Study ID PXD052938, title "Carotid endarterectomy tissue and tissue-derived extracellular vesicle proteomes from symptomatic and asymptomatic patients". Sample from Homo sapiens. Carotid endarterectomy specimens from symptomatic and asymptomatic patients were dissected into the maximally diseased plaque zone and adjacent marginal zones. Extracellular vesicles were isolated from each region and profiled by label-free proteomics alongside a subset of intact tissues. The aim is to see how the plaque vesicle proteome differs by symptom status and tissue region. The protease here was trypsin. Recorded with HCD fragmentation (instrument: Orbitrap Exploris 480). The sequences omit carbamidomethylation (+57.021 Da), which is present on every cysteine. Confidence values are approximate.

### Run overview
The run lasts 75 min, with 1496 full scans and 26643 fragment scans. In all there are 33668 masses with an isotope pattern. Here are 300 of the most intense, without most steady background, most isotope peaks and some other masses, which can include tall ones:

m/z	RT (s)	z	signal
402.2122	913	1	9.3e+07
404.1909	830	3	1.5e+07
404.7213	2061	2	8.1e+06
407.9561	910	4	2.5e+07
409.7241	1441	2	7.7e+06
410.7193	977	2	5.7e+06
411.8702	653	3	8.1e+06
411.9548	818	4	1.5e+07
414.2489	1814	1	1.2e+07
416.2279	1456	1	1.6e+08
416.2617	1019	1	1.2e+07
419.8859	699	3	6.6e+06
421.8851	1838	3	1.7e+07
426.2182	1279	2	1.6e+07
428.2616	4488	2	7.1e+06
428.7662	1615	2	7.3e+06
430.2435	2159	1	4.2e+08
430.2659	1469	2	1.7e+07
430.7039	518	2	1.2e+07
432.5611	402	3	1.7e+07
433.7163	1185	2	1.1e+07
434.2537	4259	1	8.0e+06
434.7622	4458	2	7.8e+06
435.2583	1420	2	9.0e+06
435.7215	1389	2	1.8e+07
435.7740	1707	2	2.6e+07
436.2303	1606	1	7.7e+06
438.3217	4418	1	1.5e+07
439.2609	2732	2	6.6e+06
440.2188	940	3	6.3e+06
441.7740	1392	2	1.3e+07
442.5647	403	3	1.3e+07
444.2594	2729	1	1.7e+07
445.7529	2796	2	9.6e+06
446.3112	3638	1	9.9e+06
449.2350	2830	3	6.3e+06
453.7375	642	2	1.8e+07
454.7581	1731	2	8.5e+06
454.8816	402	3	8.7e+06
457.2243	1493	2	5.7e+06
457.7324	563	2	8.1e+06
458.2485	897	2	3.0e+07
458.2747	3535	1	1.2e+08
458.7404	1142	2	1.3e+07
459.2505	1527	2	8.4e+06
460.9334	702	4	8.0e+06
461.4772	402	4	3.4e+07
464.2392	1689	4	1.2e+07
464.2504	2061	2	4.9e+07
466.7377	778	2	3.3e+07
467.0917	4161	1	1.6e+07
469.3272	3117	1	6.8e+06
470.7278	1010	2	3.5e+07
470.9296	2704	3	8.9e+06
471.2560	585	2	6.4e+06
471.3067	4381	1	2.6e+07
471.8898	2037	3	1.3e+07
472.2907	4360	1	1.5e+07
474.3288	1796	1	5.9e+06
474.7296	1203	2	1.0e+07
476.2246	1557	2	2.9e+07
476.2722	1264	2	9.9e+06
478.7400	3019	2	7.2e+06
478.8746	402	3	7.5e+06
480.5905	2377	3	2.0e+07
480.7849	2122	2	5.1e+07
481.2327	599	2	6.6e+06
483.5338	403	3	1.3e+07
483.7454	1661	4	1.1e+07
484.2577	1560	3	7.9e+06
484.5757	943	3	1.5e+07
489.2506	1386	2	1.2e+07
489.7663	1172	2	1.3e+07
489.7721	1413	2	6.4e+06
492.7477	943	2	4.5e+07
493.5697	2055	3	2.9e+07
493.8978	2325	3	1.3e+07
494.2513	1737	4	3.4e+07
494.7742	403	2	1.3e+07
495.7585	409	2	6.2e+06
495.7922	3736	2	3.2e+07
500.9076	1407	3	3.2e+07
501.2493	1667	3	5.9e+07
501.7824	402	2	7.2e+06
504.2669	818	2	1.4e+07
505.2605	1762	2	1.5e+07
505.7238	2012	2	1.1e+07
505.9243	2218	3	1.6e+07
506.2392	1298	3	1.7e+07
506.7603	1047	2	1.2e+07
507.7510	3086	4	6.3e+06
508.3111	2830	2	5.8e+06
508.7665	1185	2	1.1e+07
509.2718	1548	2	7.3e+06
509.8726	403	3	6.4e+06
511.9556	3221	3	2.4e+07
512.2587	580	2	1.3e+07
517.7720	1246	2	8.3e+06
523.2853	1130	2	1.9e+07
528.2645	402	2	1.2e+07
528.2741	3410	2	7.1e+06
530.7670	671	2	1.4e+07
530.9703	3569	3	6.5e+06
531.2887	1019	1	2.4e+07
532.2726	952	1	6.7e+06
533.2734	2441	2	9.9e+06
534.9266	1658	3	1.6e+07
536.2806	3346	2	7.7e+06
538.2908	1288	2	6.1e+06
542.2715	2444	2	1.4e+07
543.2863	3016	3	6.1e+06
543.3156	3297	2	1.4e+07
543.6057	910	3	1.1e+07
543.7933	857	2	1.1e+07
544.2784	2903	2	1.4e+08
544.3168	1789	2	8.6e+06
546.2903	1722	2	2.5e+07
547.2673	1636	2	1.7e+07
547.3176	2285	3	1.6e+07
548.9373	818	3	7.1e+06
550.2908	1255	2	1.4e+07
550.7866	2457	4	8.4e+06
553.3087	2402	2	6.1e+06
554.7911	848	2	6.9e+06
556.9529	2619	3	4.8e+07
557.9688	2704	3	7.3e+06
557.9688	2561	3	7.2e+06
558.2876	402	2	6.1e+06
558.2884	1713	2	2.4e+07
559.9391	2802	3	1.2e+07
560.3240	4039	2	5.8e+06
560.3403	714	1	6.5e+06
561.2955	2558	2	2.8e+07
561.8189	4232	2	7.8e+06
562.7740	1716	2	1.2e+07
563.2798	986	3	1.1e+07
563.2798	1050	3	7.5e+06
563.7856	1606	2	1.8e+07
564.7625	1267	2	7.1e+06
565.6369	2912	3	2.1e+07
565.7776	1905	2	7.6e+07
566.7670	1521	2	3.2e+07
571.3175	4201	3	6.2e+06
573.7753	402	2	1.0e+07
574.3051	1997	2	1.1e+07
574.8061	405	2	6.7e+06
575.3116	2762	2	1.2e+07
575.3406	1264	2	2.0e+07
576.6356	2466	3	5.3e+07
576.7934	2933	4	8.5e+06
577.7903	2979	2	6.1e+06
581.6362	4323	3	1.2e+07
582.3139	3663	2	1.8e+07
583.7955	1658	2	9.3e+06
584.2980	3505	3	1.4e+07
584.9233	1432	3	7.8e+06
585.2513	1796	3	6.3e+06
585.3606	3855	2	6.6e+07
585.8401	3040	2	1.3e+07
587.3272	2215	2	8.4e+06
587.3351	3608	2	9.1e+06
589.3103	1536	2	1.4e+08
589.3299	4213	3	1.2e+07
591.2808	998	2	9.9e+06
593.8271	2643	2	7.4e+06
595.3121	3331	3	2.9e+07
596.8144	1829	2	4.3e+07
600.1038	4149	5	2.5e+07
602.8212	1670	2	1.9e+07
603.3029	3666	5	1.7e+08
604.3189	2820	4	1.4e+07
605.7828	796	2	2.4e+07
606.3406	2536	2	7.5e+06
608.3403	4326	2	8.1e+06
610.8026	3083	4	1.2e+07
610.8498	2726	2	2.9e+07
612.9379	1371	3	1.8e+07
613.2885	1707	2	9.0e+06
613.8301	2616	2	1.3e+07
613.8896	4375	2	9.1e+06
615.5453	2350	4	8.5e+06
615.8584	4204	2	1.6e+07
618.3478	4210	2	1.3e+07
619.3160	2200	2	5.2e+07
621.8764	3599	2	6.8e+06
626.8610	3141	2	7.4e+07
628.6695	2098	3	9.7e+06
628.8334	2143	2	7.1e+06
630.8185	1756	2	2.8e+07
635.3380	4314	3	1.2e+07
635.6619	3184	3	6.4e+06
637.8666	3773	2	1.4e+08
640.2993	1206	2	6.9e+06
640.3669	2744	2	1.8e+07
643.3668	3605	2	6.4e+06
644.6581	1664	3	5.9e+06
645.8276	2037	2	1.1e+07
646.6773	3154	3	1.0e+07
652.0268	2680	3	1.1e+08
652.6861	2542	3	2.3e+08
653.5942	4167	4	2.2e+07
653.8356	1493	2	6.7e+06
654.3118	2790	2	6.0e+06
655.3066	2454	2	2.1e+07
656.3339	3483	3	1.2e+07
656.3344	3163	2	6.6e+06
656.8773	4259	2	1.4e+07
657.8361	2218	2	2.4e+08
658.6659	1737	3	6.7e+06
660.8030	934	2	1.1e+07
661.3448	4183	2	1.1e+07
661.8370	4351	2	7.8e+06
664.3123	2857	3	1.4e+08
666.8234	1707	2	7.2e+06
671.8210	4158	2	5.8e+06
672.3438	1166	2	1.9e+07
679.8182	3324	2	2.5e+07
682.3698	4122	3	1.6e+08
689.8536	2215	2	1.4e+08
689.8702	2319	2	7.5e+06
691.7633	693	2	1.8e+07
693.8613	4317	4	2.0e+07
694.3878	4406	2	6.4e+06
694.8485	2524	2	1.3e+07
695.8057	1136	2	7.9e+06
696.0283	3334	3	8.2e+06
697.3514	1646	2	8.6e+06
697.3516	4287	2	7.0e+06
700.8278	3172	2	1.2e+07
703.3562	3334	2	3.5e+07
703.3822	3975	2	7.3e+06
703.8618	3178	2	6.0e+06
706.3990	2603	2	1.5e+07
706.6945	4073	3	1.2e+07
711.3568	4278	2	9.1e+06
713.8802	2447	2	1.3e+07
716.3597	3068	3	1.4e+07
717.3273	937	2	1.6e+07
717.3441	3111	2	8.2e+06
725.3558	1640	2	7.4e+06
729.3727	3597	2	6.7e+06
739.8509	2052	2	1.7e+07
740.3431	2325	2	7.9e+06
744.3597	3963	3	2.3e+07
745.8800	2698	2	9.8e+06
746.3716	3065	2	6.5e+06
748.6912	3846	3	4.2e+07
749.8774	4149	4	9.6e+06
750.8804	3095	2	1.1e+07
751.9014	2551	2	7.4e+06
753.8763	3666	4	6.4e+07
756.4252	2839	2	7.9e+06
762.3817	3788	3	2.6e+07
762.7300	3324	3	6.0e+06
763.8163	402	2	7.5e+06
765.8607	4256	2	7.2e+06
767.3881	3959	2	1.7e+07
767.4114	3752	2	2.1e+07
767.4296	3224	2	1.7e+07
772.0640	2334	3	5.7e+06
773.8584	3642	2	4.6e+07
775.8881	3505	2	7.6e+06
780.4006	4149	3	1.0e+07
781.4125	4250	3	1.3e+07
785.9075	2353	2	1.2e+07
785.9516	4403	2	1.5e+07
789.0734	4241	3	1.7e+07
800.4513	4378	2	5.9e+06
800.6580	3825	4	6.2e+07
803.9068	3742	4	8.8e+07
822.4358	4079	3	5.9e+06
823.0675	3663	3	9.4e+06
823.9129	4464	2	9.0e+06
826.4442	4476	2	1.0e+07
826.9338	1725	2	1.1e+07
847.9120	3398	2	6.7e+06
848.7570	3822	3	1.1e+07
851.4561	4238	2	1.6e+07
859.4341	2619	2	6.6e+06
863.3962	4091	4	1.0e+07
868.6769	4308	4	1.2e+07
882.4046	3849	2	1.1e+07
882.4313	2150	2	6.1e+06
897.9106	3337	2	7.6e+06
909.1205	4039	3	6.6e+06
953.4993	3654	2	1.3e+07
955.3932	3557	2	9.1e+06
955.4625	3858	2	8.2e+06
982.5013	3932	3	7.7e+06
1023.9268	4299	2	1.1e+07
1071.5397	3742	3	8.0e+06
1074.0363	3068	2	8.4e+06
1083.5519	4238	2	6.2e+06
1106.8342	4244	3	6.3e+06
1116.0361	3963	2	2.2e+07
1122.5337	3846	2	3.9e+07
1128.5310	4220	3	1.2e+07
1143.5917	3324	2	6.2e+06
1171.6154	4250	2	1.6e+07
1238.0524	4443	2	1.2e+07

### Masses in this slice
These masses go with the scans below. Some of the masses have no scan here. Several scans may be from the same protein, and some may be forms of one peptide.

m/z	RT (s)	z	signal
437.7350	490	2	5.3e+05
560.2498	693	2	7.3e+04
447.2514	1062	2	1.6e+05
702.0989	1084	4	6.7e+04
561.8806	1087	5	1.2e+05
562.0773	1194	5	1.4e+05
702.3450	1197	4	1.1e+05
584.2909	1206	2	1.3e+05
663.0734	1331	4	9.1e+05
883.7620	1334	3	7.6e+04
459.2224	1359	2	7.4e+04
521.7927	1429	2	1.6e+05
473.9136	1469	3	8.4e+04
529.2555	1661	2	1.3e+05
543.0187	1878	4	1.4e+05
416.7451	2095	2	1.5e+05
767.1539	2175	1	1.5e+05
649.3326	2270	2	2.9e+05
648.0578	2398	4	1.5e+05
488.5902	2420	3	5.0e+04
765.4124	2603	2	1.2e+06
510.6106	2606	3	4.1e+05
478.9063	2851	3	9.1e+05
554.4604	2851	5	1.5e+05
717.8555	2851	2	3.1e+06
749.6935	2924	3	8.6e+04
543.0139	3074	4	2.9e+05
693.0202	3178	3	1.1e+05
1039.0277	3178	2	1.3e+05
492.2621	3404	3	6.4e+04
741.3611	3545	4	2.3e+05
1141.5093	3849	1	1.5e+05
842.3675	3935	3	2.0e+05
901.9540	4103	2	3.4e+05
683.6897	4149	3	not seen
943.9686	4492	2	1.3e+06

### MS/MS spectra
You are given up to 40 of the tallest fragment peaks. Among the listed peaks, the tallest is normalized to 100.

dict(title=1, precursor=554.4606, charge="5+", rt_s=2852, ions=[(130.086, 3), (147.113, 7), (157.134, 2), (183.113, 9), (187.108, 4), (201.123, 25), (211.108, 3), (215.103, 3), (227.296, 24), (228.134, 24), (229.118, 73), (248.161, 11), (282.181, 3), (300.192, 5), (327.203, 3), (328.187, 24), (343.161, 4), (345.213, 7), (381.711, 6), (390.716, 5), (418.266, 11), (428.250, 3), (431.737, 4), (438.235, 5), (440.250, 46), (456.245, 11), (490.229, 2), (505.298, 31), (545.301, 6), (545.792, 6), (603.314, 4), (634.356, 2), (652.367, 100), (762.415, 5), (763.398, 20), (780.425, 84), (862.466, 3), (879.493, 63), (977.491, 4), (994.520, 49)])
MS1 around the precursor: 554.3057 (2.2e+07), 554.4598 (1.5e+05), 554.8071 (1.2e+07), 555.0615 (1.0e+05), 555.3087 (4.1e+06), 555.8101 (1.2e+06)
Best candidate: none found

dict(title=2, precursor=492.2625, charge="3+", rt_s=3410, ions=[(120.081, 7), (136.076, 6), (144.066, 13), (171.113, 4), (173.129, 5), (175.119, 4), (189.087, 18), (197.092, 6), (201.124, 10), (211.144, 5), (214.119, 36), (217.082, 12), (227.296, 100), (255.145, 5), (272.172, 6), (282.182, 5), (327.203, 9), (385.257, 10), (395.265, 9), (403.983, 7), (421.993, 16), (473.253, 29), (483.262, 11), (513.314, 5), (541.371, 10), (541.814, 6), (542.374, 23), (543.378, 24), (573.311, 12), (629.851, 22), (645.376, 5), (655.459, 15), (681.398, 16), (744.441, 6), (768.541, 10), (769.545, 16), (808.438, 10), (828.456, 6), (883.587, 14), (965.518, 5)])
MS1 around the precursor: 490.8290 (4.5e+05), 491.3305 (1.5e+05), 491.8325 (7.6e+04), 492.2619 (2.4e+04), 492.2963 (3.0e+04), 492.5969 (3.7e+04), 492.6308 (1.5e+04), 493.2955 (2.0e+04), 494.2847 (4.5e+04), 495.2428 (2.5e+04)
Best candidate: DTLSIHYLM[Oxidation]LPR, probability 0.99
Protein: Isoleucine--tRNA ligase, cytoplasmic (IARS1, P41252)
Peaks accounted for: 136.076 immonium Y | 175.119 y1 | 189.087 a2 | 217.082 b2 | 255.145 y2-NH3 | 272.172 y2 | 385.257 y3 | 473.253 y7++ | 573.311 y9++ | 629.851 y10++ | 645.376 y5 | 744.441 y6-CH4SO | 808.438 y6

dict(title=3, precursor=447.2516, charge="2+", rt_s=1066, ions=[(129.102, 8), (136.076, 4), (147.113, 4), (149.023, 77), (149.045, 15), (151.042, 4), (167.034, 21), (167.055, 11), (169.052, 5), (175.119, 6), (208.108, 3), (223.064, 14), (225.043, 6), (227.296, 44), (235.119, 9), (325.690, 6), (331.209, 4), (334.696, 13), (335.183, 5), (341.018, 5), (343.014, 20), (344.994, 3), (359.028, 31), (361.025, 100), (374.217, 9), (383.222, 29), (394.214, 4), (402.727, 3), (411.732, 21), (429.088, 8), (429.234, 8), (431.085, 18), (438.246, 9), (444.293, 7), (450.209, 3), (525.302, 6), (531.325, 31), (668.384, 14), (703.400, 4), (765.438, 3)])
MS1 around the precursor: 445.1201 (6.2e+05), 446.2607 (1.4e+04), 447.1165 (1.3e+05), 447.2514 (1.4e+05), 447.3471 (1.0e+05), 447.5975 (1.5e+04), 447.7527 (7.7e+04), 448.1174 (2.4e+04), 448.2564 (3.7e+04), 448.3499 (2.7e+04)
Best candidate: HPQVSLGR, probability 0.85; another sequence or form, probability 0.15
Protein: Mastermind-like domain-containing protein 1 (MAMLD1, Q13495)
Peaks accounted for: 175.119 y1 | 235.119 b2 | 335.183 a3 | 438.246 parent-H2O++ | 531.325 y5

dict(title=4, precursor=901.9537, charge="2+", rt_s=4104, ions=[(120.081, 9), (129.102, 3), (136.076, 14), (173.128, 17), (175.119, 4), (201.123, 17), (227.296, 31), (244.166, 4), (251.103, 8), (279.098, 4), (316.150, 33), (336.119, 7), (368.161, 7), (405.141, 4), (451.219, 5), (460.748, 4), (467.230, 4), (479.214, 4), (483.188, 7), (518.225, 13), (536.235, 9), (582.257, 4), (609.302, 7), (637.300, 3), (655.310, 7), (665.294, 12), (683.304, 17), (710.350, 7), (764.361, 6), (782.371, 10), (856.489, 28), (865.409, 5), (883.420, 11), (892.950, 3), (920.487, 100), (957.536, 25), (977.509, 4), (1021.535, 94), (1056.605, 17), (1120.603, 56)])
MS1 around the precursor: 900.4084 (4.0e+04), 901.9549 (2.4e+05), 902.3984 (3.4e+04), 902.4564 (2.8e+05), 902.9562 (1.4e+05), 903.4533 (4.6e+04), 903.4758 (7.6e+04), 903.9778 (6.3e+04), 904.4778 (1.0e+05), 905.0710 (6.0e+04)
Best candidate: SLDYGFVTPLTSM[Oxidation]SIR, probability 0.99
Protein: Inter-alpha-trypsin inhibitor heavy chain H1 (ITIH1, P19827)
Peaks accounted for: 120.081 immonium F | 136.076 immonium Y | 173.128 a2 | 175.119 y1 | 201.123 b2 | 251.103 int(DY-CO) | 279.098 int(DY) | 316.150 b3 | 336.119 int(DYG) | 368.161 int(YGF) | 451.219 a4 | 460.748 y8++ | 467.230 int(YGFV) | 479.214 b4 | 483.188 int(DYGF) | 518.225 b5-H2O | 536.235 b5 | 609.302 y5 | 655.310 a6 | 665.294 b6-H2O | 683.304 b6 | 710.350 y6 | 764.361 b7-H2O | 782.371 b7 | 856.489 y8-CH4SO | 865.409 b8-H2O | 883.420 b8 | 892.950 parent-H2O++ | 920.487 y8 | 957.536 y9-CH4SO | 1021.535 y9 | 1056.605 y10-CH4SO | 1120.603 y10

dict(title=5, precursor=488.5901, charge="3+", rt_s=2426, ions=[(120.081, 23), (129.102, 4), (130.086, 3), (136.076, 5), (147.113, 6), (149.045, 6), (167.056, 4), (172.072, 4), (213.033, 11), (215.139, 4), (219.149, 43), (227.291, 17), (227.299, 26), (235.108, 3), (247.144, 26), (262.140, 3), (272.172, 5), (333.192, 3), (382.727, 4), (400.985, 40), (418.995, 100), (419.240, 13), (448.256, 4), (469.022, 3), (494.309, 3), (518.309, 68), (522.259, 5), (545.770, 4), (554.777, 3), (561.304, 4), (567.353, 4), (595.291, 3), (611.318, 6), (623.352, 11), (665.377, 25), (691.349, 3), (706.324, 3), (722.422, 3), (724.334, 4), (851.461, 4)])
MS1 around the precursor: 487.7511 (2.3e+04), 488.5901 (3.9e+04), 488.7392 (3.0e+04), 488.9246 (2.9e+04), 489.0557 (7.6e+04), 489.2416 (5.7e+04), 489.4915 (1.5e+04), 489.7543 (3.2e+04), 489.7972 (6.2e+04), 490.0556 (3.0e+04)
Best candidate: ELIREVEM[Oxidation]GPFK, probability 0.99
Protein: Cullin-associated NEDD8-dissociated protein 1 (CAND1, Q86VP6)
Peaks accounted for: 120.081 immonium F | 129.102 y1-H2O | 130.086 y1-NH3 | 147.113 y1 | 215.139 a2 | 448.256 y4 | 494.309 b4-H2O | 545.770 y9-H2O++ | 554.777 y9++ | 595.291 y5 | 611.318 y10++ | 623.352 b5-H2O | 706.324 y6-H2O | 722.422 b6-H2O | 724.334 y6 | 851.461 b7-H2O

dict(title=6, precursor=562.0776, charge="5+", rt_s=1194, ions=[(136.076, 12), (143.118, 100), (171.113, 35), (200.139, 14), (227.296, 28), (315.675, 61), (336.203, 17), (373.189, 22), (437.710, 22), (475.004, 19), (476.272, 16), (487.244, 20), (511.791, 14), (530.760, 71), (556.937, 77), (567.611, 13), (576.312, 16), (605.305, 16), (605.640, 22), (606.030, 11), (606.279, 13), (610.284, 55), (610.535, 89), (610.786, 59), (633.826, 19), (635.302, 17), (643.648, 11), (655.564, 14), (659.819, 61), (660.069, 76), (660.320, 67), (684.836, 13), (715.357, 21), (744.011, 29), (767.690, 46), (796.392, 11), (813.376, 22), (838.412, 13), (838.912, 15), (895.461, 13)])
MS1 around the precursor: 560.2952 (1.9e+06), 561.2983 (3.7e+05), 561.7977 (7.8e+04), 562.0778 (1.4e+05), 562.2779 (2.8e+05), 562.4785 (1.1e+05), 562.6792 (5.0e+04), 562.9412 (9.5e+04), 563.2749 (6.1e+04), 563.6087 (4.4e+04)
Best candidate: AVVVHAGEDDLGRGGNQASVEN[Deamidated]GNAGRR, probability 0.85; another sequence or form, probability 0.15
Protein: Extracellular superoxide dismutase [Cu-Zn] (SOD3, P08294)
Peaks accounted for: 143.118 a2 | 171.113 b2 | 315.675 y6++ | 336.203 int(VVH) | 373.189 y7++ | 437.710 y8++ | 487.244 y9++ | 530.760 y10++ | 567.611 y17+++ | 605.305 y18+++ | 605.640 y18+++ M+1 | 643.648 y19+++ | 744.011 y22+++ | 767.690 y23+++ | 813.376 y24+++ | 838.412 b17++ | 838.912 b17++ M+1

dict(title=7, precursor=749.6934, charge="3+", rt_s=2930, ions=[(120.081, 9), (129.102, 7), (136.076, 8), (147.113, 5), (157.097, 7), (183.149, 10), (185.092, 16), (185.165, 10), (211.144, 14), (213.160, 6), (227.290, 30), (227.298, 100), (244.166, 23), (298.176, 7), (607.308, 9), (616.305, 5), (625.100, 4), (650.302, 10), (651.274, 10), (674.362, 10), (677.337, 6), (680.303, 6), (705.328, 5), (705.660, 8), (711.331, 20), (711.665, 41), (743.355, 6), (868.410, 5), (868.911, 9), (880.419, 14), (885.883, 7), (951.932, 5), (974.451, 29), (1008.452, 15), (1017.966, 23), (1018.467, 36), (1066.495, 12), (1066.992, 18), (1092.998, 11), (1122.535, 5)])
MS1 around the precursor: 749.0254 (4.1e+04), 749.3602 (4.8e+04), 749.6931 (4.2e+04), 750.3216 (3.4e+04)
Best candidate: LPSPDVRQDDGEDTLFSEPK with an M+2 precursor, probability 0.90
Protein: Uncharacterized protein C1orf198 (C1orf198, Q9H425)
Peaks accounted for: 120.081 immonium F | 129.102 y1-H2O | 147.113 y1 | 183.149 a2 | 211.144 b2 | 244.166 y2 | 298.176 b3 | 607.308 y5 | 711.331 y19+++ | 711.665 y19+++ M+1 | 743.355 parent-NH3+++ | 868.410 y15++ | 868.911 y15++ M+1 | 974.451 y17++ | 1017.966 y18++ | 1018.467 y18++ M+1 | 1066.495 y19++ | 1066.992 y19++ M+1 | 1122.535 y10

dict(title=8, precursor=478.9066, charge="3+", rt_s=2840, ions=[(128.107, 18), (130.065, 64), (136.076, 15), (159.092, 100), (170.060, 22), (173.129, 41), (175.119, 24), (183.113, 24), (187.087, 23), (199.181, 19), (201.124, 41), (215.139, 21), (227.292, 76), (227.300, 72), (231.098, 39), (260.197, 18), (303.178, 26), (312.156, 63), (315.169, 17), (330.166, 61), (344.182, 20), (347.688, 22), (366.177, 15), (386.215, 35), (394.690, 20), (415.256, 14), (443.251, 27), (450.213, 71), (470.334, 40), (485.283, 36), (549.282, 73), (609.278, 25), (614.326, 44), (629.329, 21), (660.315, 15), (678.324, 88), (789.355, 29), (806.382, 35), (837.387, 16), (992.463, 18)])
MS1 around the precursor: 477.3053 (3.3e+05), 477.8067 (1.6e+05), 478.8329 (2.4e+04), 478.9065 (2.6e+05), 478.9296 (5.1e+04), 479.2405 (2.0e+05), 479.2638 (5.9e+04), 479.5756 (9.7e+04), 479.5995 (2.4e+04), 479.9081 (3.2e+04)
Best candidate: VTEIWQEVM[Oxidation]QR, probability 0.99
Protein: Extracellular superoxide dismutase [Cu-Zn] (SOD3, P08294)
Peaks accounted for: 159.092 immonium W | 173.129 a2 | 175.119 y1 | 183.113 b2-H2O | 201.124 b2 | 231.098 int(TE) | 303.178 y2 | 312.156 b3-H2O | 330.166 b3 | 344.182 int(TEI) | 386.215 y3-CH4SO | 394.690 y6-H2O++ | 415.256 a4 | 443.251 b4 | 450.213 y3 | 485.283 y4-CH4SO | 549.282 y4 | 614.326 y5-CH4SO | 629.329 b5 | 660.315 y5-H2O | 678.324 y5 | 789.355 y6-NH3 | 806.382 y6 | 992.463 y7
Looks chimeric with: VEHWGLDQPLLK (3+, m/z 478.93): 260.197 y2 | 366.177 b3 | 470.334 y4 | 609.278 b5 | 837.387 b7

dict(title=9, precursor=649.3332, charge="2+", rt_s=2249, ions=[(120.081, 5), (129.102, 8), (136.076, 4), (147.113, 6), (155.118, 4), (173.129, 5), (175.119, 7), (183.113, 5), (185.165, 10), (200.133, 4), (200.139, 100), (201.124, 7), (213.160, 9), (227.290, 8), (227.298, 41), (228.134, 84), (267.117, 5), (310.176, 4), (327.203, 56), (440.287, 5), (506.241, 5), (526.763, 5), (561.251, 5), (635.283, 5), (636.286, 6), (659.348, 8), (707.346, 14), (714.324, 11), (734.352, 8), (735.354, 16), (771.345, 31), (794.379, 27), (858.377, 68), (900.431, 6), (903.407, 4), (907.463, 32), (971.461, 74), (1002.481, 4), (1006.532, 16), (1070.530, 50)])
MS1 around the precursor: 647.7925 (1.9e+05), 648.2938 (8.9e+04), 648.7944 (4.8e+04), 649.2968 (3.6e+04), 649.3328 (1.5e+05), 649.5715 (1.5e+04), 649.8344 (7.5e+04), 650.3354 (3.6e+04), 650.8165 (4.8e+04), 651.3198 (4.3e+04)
Best candidate: NIVLSGGSTM[Oxidation]FR, probability 0.99
Protein: Actin-related protein 3 (ACTR3, P61158)
Peaks accounted for: 120.081 immonium F | 173.129 int(LS-CO) | 175.119 y1 | 183.113 int(LS-H2O) | 185.165 int(IV-CO) | 200.139 a2 | 201.124 int(LS) | 213.160 int(IV) | 228.134 b2 | 310.176 b3-NH3 | 327.203 b3 | 440.287 b4 | 526.763 y10-H2O++ | 707.346 y7-CH4SO | 714.324 y6 | 771.345 y7 | 794.379 y8-CH4SO | 858.377 y8 | 907.463 y9-CH4SO | 971.461 y9 | 1006.532 y10-CH4SO | 1070.530 y10

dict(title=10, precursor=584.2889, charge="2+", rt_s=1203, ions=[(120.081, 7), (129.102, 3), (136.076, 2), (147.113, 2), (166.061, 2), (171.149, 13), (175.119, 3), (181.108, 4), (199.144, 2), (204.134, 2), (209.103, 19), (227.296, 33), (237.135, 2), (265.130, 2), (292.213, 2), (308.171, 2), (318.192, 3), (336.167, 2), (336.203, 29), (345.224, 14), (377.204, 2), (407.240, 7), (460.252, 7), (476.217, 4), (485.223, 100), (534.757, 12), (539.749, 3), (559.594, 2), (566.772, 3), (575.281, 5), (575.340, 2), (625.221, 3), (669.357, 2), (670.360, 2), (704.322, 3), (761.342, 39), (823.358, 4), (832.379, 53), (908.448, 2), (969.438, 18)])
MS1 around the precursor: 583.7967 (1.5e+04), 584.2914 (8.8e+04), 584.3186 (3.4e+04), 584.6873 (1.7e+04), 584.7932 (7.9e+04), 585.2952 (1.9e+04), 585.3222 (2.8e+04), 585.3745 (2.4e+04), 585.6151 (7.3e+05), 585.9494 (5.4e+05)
Best candidate: VVHAGEDDLGR, probability 0.99
Protein: Extracellular superoxide dismutase [Cu-Zn] (SOD3, P08294)
Peaks accounted for: 171.149 a2 | 175.119 y1 | 181.108 int(HA-CO) | 199.144 b2 | 209.103 int(HA) | 237.135 int(VH) | 308.171 int(VHA) | 318.192 b3-H2O | 336.203 b3 | 345.224 y3 | 407.240 b4 | 460.252 y4 | 476.217 y9-H2O++ | 485.223 y9++ | 534.757 y10++ | 575.281 y5 | 704.322 y6 | 761.342 y7 | 823.358 b8 | 832.379 y8 | 969.438 y9

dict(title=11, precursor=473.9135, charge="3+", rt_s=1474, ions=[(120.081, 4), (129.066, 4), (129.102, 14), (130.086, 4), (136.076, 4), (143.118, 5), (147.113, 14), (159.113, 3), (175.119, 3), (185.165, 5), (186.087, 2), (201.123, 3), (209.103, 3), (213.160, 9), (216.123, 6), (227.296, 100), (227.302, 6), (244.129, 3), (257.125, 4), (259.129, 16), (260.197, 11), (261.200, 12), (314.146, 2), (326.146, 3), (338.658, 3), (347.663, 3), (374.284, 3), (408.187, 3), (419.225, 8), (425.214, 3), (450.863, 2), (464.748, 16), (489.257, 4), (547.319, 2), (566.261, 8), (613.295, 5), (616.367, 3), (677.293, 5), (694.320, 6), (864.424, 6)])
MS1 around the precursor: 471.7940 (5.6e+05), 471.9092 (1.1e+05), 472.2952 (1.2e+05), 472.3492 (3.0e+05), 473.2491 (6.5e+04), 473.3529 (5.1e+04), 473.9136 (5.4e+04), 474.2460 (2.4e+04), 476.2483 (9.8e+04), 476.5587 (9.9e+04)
Best candidate: AGQSVIGLQM[Oxidation]GTNK, probability 0.99
Protein: Calponin-3 (CNN3, Q15417)
Peaks accounted for: 129.066 b2 | 129.102 y1-H2O | 130.086 y1-NH3 | 147.113 y1 | 244.129 y2-NH3 | 257.125 b3 | 326.146 b4-H2O | 338.658 y6-H2O++ | 347.663 y6++ | 419.225 y4 | 425.214 b5-H2O | 489.257 y9++ | 566.261 y5 | 677.293 y6-NH3 | 694.320 y6 | 864.424 y8

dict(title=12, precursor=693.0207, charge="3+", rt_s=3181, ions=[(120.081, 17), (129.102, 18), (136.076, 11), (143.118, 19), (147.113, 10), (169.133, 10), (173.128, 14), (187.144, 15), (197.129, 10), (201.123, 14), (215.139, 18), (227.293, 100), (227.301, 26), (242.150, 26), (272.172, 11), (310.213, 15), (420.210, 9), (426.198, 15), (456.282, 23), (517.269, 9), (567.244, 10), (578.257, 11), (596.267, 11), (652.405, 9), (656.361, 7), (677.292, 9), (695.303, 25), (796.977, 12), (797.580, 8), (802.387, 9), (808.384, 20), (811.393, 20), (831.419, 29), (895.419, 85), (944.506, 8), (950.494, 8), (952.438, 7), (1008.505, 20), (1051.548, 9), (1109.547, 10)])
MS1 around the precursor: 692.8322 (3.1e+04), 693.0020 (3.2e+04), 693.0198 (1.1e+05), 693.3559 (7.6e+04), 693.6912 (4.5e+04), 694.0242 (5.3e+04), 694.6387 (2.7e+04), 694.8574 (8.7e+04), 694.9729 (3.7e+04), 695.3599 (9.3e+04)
Best candidate: LTLQPVDNSTISLQM[Oxidation]GTN[Deamidated]K, probability 0.95
Protein: Calponin-3 (CNN3, Q15417)
Peaks accounted for: 129.102 y1-H2O | 147.113 y1 | 173.128 int(IS-CO) | 187.144 a2 | 197.129 b2-H2O | 201.123 int(IS) | 215.139 b2 | 242.150 int(LQ) | 310.213 b3-H2O | 420.210 y4 | 426.198 int(PVDN) | 456.282 b4 | 567.244 y5 | 652.405 b6 | 677.292 y6-H2O | 695.303 y6 | 802.387 y15-H2O++ | 808.384 y7 | 811.393 y15++ | 831.419 y8-CH4SO | 895.419 y8 | 944.506 y9-CH4SO | 950.494 b9-H2O | 1008.505 y9 | 1051.548 b10-H2O | 1109.547 y10

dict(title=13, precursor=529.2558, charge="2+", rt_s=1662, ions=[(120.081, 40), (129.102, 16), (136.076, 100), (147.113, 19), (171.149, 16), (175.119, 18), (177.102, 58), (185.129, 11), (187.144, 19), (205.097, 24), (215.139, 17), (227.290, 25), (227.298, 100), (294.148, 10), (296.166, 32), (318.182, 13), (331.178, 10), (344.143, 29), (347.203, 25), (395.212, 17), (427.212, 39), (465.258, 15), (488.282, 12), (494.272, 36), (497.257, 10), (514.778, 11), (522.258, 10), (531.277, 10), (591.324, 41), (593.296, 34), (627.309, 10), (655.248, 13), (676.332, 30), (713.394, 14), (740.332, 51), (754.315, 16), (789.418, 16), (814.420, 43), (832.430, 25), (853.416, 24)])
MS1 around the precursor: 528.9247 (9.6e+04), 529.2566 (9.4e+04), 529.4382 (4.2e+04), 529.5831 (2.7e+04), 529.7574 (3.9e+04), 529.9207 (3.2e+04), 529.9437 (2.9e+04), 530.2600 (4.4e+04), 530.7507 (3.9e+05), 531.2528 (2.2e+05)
Best candidate: GFIM[Oxidation]AEVM[Oxidation]K, probability 0.99
Protein: Obg-like ATPase 1 (OLA1, Q9NTK5)
Peaks accounted for: 120.081 immonium F | 129.102 y1-H2O | 147.113 y1 | 177.102 a2 | 205.097 b2 | 294.148 y2 | 318.182 b3 | 395.212 y7-CH4SO++ | 427.212 y7++ | 497.257 parent-CH4SO++ | 522.258 y4 | 593.296 y5 | 676.332 y6-CH4SO | 740.332 y6 | 789.418 y7-CH4SO | 853.416 y7

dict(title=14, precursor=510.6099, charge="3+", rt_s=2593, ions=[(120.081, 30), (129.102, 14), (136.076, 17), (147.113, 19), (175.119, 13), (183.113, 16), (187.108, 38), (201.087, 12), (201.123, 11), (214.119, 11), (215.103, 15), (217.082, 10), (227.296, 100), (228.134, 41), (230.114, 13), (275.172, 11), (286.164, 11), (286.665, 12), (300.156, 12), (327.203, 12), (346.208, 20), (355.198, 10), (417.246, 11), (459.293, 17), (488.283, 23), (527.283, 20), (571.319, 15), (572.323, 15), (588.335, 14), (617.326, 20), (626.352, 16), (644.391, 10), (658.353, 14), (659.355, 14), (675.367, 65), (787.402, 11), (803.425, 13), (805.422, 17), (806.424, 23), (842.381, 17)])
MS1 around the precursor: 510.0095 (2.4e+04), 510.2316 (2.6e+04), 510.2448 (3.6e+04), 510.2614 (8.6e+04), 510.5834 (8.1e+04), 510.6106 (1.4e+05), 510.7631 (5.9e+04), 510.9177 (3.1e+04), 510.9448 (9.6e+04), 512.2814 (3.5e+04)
Best candidate: LNVAEVTQSEIAQK, probability 0.99
Protein: Alpha-parvin (PARVA, Q9NVD7)
Peaks accounted for: 129.102 y1-H2O | 147.113 y1 | 228.134 b2 | 275.172 y2 | 300.156 int(VAE) | 327.203 b3 | 346.208 y3 | 459.293 y4 | 527.283 b5 | 588.335 y5 | 626.352 b6 | 675.367 y6 | 803.425 y7

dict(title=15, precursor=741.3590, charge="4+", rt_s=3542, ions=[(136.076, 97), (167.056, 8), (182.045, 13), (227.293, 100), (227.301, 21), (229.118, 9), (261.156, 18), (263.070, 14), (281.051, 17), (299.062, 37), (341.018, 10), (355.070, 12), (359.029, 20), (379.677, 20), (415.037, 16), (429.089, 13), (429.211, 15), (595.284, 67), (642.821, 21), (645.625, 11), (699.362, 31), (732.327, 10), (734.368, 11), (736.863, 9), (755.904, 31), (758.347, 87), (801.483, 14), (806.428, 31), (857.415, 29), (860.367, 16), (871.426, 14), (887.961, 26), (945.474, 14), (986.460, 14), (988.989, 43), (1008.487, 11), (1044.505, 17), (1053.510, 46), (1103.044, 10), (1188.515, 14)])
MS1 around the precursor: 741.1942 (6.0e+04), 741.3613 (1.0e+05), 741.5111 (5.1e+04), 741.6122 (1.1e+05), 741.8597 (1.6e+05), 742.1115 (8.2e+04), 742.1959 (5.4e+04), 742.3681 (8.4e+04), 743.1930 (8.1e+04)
Best candidate: HTLDQYVESDYTLLYLHHGLTSDNK, probability 0.99
Protein: Rho GTPase-activating protein 1 (ARHGAP1, Q07960)
Peaks accounted for: 136.076 immonium Y | 229.118 int(LD) | 261.156 y2 | 379.677 b6++ | 429.211 b7++ | 595.284 b5 | 642.821 y11++ | 699.362 y12++ | 734.368 y7 | 736.863 parent-H2O++++ | 755.904 y13++ | 758.347 b6 | 806.428 y14++ | 857.415 b7 | 871.426 y8 | 887.961 y15++ | 945.474 y16++ | 986.460 b8 | 988.989 y17++ | 1008.487 y9 | 1044.505 y18-H2O++ | 1053.510 y18++ | 1103.044 y19++ | 1188.515 b10

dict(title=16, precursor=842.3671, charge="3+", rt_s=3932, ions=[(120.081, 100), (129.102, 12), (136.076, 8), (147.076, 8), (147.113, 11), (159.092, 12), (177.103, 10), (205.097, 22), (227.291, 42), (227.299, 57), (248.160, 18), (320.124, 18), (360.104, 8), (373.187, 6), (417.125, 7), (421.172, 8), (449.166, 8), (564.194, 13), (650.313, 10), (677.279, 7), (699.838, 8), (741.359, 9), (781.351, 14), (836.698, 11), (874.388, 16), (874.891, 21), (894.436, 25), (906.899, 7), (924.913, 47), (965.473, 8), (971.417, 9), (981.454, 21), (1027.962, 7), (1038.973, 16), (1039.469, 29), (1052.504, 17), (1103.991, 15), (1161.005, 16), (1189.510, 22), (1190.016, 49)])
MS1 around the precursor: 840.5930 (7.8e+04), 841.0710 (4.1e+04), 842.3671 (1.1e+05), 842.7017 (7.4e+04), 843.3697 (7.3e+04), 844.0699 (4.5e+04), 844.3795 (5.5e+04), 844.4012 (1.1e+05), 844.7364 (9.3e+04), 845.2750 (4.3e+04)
Best candidate: FGDEDLTWQDEHSAPFSWETK, probability 0.99
Protein: Uncharacterized protein C1orf198 (C1orf198, Q9H425)
Peaks accounted for: 120.081 immonium F | 129.102 y1-H2O | 147.113 y1 | 159.092 immonium W | 177.103 a2 | 205.097 b2 | 248.160 y2 | 320.124 b3 | 360.104 int(DED) | 417.125 int(GDED) | 421.172 a4 | 449.166 b4 | 564.194 b5 | 650.313 y5 | 677.279 b6 | 781.351 y13++ | 836.698 parent-NH3+++ | 874.388 y14++ | 874.891 y14++ M+1 | 894.436 y7 | 924.913 y15++ | 965.473 y8 | 981.454 y16++ | 1038.973 y17++ | 1039.469 y17++ M+1 | 1052.504 y9 | 1161.005 y19++ | 1189.510 y20++ | 1190.016 y20++ M+1

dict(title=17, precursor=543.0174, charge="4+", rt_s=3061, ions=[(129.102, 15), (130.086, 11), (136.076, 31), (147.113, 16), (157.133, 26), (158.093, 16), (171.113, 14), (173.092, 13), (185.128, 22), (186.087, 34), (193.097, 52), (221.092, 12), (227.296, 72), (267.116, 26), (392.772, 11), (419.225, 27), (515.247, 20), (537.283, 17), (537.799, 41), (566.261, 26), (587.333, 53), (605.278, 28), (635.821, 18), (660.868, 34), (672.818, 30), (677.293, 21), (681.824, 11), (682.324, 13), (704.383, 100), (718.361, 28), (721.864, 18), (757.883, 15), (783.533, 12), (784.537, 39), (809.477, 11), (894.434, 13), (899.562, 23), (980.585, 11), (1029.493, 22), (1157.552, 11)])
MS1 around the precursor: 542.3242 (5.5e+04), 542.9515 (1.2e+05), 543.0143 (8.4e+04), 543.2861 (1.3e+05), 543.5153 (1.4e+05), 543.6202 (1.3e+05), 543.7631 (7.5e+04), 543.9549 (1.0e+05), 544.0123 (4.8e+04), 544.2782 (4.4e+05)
Best candidate: QTDKPFDQTTISLQM[Oxidation]GTNK, probability 0.90
Protein: Calponin-3 (CNN3, Q15417)
Peaks accounted for: 129.102 y1-H2O | 130.086 y1-NH3 | 147.113 y1 | 173.092 y3-NH3++ | 419.225 y4 | 566.261 y5 | 677.293 y6-NH3 | 681.824 b12++ | 682.324 b12++ M+1 | 894.434 y8

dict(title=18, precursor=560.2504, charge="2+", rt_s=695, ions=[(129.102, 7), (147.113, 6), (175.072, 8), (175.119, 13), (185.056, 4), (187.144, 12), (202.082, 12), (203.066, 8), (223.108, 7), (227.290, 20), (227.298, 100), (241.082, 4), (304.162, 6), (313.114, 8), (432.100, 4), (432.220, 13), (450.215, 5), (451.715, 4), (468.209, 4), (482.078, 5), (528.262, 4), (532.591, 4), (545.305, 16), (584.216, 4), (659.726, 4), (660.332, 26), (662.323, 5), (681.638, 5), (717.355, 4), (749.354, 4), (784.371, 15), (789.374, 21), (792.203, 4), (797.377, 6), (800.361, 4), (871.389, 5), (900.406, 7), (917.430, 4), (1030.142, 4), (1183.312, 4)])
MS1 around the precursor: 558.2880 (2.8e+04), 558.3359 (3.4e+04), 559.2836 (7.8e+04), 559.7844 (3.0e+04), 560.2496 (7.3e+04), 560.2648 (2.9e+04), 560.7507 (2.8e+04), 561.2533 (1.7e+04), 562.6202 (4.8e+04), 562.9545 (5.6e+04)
Best candidate: DSQEDLQER, probability 0.99
Protein: Transcription elongation factor A protein-like 3 (TCEAL3, Q969E4) (or a close relative)
Peaks accounted for: 175.072 a2 | 175.119 y1 | 185.056 b2-H2O | 203.066 b2 | 304.162 y2 | 313.114 b3-H2O | 432.220 y3 | 450.215 y7-H2O++ | 545.305 y4 | 660.332 y5 | 789.374 y6 | 900.406 y7-NH3 | 917.430 y7

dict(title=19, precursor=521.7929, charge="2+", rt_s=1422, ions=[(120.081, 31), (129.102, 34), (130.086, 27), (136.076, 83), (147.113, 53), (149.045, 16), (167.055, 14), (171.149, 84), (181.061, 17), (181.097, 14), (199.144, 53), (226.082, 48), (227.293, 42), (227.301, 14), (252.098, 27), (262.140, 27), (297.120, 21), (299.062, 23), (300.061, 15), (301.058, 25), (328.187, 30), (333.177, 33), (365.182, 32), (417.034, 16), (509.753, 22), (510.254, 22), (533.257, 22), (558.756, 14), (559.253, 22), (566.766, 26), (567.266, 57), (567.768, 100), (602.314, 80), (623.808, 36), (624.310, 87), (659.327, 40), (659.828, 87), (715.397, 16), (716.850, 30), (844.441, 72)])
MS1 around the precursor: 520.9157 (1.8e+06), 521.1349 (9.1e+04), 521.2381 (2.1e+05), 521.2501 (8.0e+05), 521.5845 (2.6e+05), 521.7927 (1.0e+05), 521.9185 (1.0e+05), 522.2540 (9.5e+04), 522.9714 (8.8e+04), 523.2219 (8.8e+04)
Best candidate: VVEIPEGATK, probability 0.90
Protein: Thrombospondin type-1 domain-containing protein 4 (THSD4, Q6ZMP0)
Peaks accounted for: 129.102 y1-H2O | 130.086 y1-NH3 | 147.113 y1 | 171.149 a2 | 199.144 b2 | 328.187 b3 | 602.314 y6 | 715.397 y7 | 844.441 y8

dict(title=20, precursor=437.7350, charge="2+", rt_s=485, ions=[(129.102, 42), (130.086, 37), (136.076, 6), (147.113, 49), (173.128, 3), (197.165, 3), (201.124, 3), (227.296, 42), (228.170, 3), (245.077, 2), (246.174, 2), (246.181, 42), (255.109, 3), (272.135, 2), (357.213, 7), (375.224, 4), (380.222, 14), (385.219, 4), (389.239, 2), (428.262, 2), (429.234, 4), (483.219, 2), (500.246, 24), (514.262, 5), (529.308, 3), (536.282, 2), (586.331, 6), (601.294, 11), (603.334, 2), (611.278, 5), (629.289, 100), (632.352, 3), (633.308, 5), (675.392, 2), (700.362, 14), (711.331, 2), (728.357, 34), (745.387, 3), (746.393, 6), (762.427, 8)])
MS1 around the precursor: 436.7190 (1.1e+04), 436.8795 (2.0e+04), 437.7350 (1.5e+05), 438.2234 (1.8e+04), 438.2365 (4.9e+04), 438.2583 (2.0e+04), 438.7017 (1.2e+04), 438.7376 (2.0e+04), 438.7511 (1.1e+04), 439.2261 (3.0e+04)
Best candidate: DRLDEVK, probability 0.99
Protein: Apolipoprotein E (APOE, P02649)
Peaks accounted for: 129.102 y1-H2O | 130.086 y1-NH3 | 147.113 y1 | 228.170 y2-H2O | 245.077 int(DE) | 246.181 y2 | 255.109 b2-NH3 | 272.135 b2 | 357.213 y3-H2O | 375.224 y3 | 380.222 y6++ | 385.219 b3 | 483.219 b4-NH3 | 500.246 b4 | 514.262 int(RLDE) | 601.294 a5 | 603.334 y5 | 611.278 b5-H2O | 629.289 b5 | 700.362 a6 | 711.331 b6-NH3 | 728.357 b6

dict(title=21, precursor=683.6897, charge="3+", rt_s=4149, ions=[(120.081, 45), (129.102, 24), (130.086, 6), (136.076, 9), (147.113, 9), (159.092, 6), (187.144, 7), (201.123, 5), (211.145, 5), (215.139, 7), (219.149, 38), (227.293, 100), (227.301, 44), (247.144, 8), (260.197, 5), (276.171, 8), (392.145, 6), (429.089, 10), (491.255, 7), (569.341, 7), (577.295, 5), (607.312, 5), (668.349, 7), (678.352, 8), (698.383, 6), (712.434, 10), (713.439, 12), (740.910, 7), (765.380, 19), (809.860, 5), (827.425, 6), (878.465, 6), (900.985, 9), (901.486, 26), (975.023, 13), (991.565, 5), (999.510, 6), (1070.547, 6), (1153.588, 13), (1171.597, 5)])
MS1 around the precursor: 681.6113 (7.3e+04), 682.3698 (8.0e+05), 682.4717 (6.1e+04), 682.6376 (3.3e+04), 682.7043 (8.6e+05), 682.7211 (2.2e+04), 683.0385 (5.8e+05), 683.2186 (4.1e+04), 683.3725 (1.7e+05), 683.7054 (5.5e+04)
Best candidate: DRLLAEETAATISAIEAM[Oxidation]K, probability 0.99
Protein: Myosin phosphatase Rho-interacting protein (MPRIP, Q6WCQ1)
Peaks accounted for: 129.102 y1-H2O | 130.086 y1-NH3 | 147.113 y1 | 276.171 b5-H2O++ | 491.255 b9-H2O++ | 569.341 b5 | 577.295 b11-H2O++ | 607.312 y5 | 678.352 y6 | 698.383 b6 | 765.380 y7 | 827.425 b7 | 878.465 y8 | 999.510 b9 | 1070.547 b10 | 1153.588 b11-H2O | 1171.597 b11

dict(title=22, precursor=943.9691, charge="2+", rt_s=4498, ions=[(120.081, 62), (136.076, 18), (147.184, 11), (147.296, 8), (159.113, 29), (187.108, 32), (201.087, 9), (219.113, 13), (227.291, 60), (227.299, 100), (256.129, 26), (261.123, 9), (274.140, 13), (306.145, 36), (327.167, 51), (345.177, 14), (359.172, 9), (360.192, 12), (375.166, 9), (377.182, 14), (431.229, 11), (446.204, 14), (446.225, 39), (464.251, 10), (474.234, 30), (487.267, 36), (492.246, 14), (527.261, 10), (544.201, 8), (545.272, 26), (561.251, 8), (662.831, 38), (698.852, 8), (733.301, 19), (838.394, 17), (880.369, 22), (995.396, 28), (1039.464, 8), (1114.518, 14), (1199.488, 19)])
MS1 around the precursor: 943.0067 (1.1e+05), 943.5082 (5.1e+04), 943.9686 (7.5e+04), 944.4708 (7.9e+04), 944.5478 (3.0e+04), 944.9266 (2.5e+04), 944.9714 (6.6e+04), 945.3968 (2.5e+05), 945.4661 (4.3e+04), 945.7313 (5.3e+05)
Best candidate: unassigned

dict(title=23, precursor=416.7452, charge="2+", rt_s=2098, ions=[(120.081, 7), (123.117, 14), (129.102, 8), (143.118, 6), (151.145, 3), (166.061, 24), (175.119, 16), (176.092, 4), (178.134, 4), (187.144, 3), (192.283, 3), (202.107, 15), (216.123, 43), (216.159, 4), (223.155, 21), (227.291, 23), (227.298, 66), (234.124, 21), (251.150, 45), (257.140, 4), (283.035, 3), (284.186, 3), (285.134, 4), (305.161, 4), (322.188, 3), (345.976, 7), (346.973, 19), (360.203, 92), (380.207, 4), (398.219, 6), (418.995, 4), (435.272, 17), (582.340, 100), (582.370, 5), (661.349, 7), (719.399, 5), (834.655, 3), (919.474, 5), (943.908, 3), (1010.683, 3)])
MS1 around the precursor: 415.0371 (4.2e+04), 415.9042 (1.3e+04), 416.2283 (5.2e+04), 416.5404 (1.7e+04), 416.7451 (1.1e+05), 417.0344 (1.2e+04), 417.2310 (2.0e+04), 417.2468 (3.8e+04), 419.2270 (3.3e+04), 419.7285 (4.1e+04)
Best candidate: unknown

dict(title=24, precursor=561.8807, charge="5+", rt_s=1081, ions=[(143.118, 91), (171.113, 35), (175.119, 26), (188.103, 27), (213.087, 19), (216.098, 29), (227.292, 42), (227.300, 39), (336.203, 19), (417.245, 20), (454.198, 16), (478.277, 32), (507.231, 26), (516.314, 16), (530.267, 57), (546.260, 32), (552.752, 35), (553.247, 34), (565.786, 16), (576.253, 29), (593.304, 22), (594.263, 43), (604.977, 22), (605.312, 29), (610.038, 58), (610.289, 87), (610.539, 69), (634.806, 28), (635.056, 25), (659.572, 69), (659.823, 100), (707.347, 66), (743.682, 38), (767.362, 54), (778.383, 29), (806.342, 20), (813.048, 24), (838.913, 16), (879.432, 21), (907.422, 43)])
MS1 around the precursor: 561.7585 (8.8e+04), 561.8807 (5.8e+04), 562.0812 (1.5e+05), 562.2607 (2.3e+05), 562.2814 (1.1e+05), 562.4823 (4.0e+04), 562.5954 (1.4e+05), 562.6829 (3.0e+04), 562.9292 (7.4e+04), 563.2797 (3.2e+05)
Relative to scan 6, the neutral mass is about 0.98 Da lighter. Recurring here: that scan's b2. Shifted by that mass, divided by the ion's charge: scan 6's y10++ to 530.267, y18+++ to 604.977, y22+++ to 743.682, y23+++ to 767.362, y24+++ to 813.048.
Best candidate: AVVVHAGEDDLGRGGNQASVENGNAGRR, probability 0.90
Protein: Extracellular superoxide dismutase [Cu-Zn] (SOD3, P08294)
Peaks accounted for: 143.118 a2 | 171.113 b2 | 175.119 y1 | 336.203 int(VVH) | 530.267 y10++ | 565.786 y11++ | 604.977 y18+++ | 605.312 y18+++ M+1 | 743.682 y22+++ | 767.362 y23+++ | 813.048 y24+++

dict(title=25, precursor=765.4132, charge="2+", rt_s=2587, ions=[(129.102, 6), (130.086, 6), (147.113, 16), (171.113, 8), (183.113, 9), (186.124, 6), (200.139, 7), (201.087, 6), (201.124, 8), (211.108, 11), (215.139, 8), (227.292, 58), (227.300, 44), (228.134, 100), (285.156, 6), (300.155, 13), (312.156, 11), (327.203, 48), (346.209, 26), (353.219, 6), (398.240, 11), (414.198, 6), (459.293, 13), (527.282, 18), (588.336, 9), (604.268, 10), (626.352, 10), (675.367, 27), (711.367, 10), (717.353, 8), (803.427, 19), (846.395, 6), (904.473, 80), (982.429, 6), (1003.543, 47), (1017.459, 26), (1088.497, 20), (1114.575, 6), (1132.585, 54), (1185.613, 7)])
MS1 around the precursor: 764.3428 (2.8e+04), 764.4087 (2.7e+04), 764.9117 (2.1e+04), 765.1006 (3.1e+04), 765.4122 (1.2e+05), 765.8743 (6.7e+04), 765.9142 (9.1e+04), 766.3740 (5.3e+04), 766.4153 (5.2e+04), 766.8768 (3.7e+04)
The same neutral mass as scan 14, in a different charge state and at about the same time. Shared peaks include scan 14's b5, b6, y1, y3, y4, y5, y6 and y7.
Best candidate: LNVAEVTQSEIAQK, probability 0.99
Protein: Alpha-parvin (PARVA, Q9NVD7)
Peaks accounted for: 129.102 y1-H2O | 130.086 y1-NH3 | 147.113 y1 | 171.113 int(VA) | 183.113 int(VT-H2O) | 200.139 a2 | 201.087 int(AE) | 201.124 int(VT) | 211.108 b2-NH3 | 228.134 b2 | 285.156 int(NVA) | 300.155 int(VAE) | 327.203 b3 | 346.209 y3 | 398.240 b4 | 414.198 int(NVAE) | 459.293 y4 | 527.282 b5 | 588.336 y5 | 626.352 b6 | 675.367 y6 | 803.427 y7 | 904.473 y8 | 1003.543 y9 | 1114.575 y10-H2O | 1132.585 y10 | 1185.613 y11-H2O
Looks chimeric with: ELSLAGNELGDEGAR (2+, m/z 765.87): 604.268 y6 | 717.353 y7 | 846.395 y8 | 1017.459 y10 | 1088.497 y11

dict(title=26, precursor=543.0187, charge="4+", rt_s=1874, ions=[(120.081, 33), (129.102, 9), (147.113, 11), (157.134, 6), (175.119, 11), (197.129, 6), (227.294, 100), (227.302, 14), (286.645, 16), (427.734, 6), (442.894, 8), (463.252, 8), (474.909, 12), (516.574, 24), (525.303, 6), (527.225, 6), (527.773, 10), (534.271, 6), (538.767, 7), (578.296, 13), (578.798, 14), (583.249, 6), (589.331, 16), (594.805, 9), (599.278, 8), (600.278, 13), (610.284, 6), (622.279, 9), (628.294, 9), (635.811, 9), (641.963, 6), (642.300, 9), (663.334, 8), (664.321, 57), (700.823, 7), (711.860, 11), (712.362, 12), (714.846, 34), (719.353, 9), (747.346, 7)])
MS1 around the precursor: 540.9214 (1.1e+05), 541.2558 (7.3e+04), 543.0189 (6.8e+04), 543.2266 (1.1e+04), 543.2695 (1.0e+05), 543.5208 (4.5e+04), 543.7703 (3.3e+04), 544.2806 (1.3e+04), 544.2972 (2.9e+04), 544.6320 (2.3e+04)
Best candidate: QIQEEITGN[Deamidated]TEALSGRHER, probability 0.98
Protein: Alpha-parvin (PARVA, Q9NVD7)
Peaks accounted for: 175.119 y1 | 427.734 y7++ | 463.252 y8++ | 527.773 y9++ | 538.767 parent-NH3++++ | 578.296 y10++ | 578.798 y10++ M+1 | 610.284 b5-H2O | 628.294 b5 | 635.811 y11++ | 664.321 y12++ | 714.846 y13++

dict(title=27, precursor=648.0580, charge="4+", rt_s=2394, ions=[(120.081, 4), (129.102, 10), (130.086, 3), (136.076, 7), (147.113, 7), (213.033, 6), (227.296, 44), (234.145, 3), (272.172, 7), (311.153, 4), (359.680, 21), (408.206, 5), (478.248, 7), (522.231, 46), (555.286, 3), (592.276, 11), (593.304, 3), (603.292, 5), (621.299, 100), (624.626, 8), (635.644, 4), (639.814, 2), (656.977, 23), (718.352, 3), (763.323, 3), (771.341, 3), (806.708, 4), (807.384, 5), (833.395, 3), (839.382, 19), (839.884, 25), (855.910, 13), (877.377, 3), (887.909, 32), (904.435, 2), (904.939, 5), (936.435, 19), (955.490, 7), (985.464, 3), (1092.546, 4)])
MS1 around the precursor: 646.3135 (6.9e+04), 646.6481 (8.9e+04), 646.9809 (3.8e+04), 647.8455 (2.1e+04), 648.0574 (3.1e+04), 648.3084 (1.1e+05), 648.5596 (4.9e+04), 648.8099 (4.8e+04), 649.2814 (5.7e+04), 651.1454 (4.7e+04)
Best candidate: RSYDVPPPPM[Oxidation]EPDHPFYSNISK, probability 0.90
Protein: Phosphoglycerate mutase 1 (PGAM1, P18669) (or a close relative)
Peaks accounted for: 120.081 immonium F | 129.102 y1-H2O | 130.086 y1-NH3 | 136.076 immonium Y | 147.113 y1 | 234.145 y2 | 311.153 b5++ | 359.680 b6++ | 408.206 b7++ | 478.248 y8++ | 522.231 b4 | 592.276 y15+++ | 593.304 a5 | 603.292 b5-H2O | 621.299 b5 | 624.626 y16+++ | 656.977 y17+++ | 718.352 b6 | 807.384 y14-CH4SO++ | 839.382 y14++ | 839.884 y14++ M+1 | 855.910 y15-CH4SO++ | 887.909 y15++ | 904.435 y16-CH4SO++ | 904.939 y16-CH4SO++ M+1 | 936.435 y16++ | 955.490 y8 | 1092.546 y9

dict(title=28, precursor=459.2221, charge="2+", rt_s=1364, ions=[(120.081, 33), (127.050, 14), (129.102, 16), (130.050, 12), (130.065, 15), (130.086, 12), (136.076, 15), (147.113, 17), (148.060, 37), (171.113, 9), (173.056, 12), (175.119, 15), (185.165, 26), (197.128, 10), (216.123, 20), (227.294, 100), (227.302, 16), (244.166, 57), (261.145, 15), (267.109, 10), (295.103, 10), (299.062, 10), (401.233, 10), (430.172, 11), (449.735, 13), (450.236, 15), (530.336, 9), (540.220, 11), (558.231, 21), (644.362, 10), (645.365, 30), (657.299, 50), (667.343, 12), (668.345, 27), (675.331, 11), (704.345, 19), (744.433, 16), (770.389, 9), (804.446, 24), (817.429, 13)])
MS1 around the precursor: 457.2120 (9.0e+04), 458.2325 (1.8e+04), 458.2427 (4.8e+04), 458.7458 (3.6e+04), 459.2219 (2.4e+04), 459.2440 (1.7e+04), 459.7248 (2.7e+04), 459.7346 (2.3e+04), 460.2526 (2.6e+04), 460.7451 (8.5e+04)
Best candidate: EHYQVLE, probability 0.90; HEYQVLE, probability 0.05
Protein: Kinectin (KTN1, Q86UP2)
Peaks accounted for, taking the likeliest candidate: 130.050 y1-H2O | 136.076 immonium Y | 148.060 y1 | 261.145 y2 | 267.109 b2 | 430.172 b3 | 540.220 b4-H2O | 558.231 b4 | 657.299 b5 | 770.389 b6

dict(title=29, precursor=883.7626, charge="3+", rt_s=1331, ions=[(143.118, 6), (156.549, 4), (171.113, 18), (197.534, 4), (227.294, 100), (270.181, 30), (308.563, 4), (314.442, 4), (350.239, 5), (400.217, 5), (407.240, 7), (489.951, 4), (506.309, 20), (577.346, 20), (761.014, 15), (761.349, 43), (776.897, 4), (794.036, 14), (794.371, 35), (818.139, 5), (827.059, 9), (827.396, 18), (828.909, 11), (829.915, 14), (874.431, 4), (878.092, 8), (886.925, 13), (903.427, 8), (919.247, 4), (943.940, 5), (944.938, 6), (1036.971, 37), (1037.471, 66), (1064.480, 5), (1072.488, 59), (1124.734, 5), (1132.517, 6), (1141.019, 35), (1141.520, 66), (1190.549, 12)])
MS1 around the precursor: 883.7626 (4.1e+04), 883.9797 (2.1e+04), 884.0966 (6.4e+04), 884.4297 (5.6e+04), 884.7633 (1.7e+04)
Best candidate: AVVVHAGEDDLGRGGNQASVENGNAGR, probability 0.90
Protein: Extracellular superoxide dismutase [Cu-Zn] (SOD3, P08294)
Peaks accounted for: 143.118 a2 | 171.113 b2 | 270.181 b3 | 407.240 int(VVHA) | 506.309 b5 | 577.346 b6 | 794.036 y24+++ | 794.371 y24+++ M+1 | 827.059 y25+++ | 827.396 y25+++ M+1 | 828.909 y17++ | 878.092 parent-NH3+++ | 903.427 y9 | 943.940 y19++ | 1036.971 y21++ | 1037.471 y21++ M+1 | 1072.488 y22++ | 1141.019 y23++ | 1141.520 y23++ M+1 | 1190.549 y24++

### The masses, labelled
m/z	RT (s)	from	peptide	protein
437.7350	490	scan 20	DRLDEVK	APOE
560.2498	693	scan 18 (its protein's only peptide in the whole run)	DSQEDLQER	TCEAL3 (or a close relative) (rests on one peptide)
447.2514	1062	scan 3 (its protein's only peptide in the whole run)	HPQVSLGR	MAMLD1 (rests on one peptide)
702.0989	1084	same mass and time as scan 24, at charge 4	AVVVHAGEDDLGRGGNQASVENGNAGRR	SOD3
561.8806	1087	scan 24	AVVVHAGEDDLGRGGNQASVENGNAGRR	SOD3
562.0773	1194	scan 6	AVVVHAGEDDLGRGGNQASVEN[Deamidated]GNAGRR	SOD3
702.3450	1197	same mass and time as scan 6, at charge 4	AVVVHAGEDDLGRGGNQASVEN[Deamidated]GNAGRR	SOD3
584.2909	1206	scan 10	VVHAGEDDLGR	SOD3
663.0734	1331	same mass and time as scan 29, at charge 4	AVVVHAGEDDLGRGGNQASVENGNAGR	SOD3
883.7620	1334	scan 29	AVVVHAGEDDLGRGGNQASVENGNAGR	SOD3
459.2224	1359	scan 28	EHYQVLE	KTN1
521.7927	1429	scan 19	VVEIPEGATK	THSD4
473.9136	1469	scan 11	AGQSVIGLQM[Oxidation]GTNK	CNN3
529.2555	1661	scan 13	GFIM[Oxidation]AEVM[Oxidation]K	OLA1
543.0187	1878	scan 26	QIQEEITGN[Deamidated]TEALSGRHER	PARVA
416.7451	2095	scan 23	no label	-
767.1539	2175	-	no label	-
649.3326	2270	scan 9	NIVLSGGSTM[Oxidation]FR	ACTR3
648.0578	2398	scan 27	RSYDVPPPPM[Oxidation]EPDHPFYSNISK	PGAM1 (or a close relative)
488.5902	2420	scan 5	ELIREVEM[Oxidation]GPFK	CAND1
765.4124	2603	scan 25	LNVAEVTQSEIAQK	PARVA
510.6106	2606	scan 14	LNVAEVTQSEIAQK	PARVA
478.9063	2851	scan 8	VTEIWQEVM[Oxidation]QR	SOD3
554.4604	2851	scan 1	no label	-
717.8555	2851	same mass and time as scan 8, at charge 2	VTEIWQEVM[Oxidation]QR	SOD3
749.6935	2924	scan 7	LPSPDVRQDDGEDTLFSEPK with an M+2 precursor	C1orf198
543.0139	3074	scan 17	QTDKPFDQTTISLQM[Oxidation]GTNK	CNN3
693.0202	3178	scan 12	LTLQPVDNSTISLQM[Oxidation]GTN[Deamidated]K	CNN3
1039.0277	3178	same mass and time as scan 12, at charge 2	LTLQPVDNSTISLQM[Oxidation]GTN[Deamidated]K	CNN3
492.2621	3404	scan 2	DTLSIHYLM[Oxidation]LPR	IARS1
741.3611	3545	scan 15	HTLDQYVESDYTLLYLHHGLTSDNK	ARHGAP1
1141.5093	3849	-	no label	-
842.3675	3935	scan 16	FGDEDLTWQDEHSAPFSWETK	C1orf198
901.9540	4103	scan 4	SLDYGFVTPLTSM[Oxidation]SIR	ITIH1
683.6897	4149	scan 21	DRLLAEETAATISAIEAM[Oxidation]K	MPRIP
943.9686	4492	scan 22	no label	-

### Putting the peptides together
- Scans 6, 8, 10, 24 and 29: 4 peptides of Extracellular superoxide dismutase [Cu-Zn] (SOD3, P08294). These scans cover residues 42-52 and 177-204 of its 240 residues.
- Scans 7 and 16: 2 peptides of Uncharacterized protein C1orf198 (C1orf198, Q9H425). These scans cover residues 108-128 and 287-306 of its 327 residues.
- Scans 11, 12 and 17: 3 peptides of Calponin-3 (CNN3, Q15417). These scans cover residues 159-172, 194-212 and 233-251 of its 329 residues.
- Scans 14, 25 and 26: 2 peptides of Alpha-parvin (PARVA, Q9NVD7). These scans cover residues 141-154 and 229-247 of its 372 residues.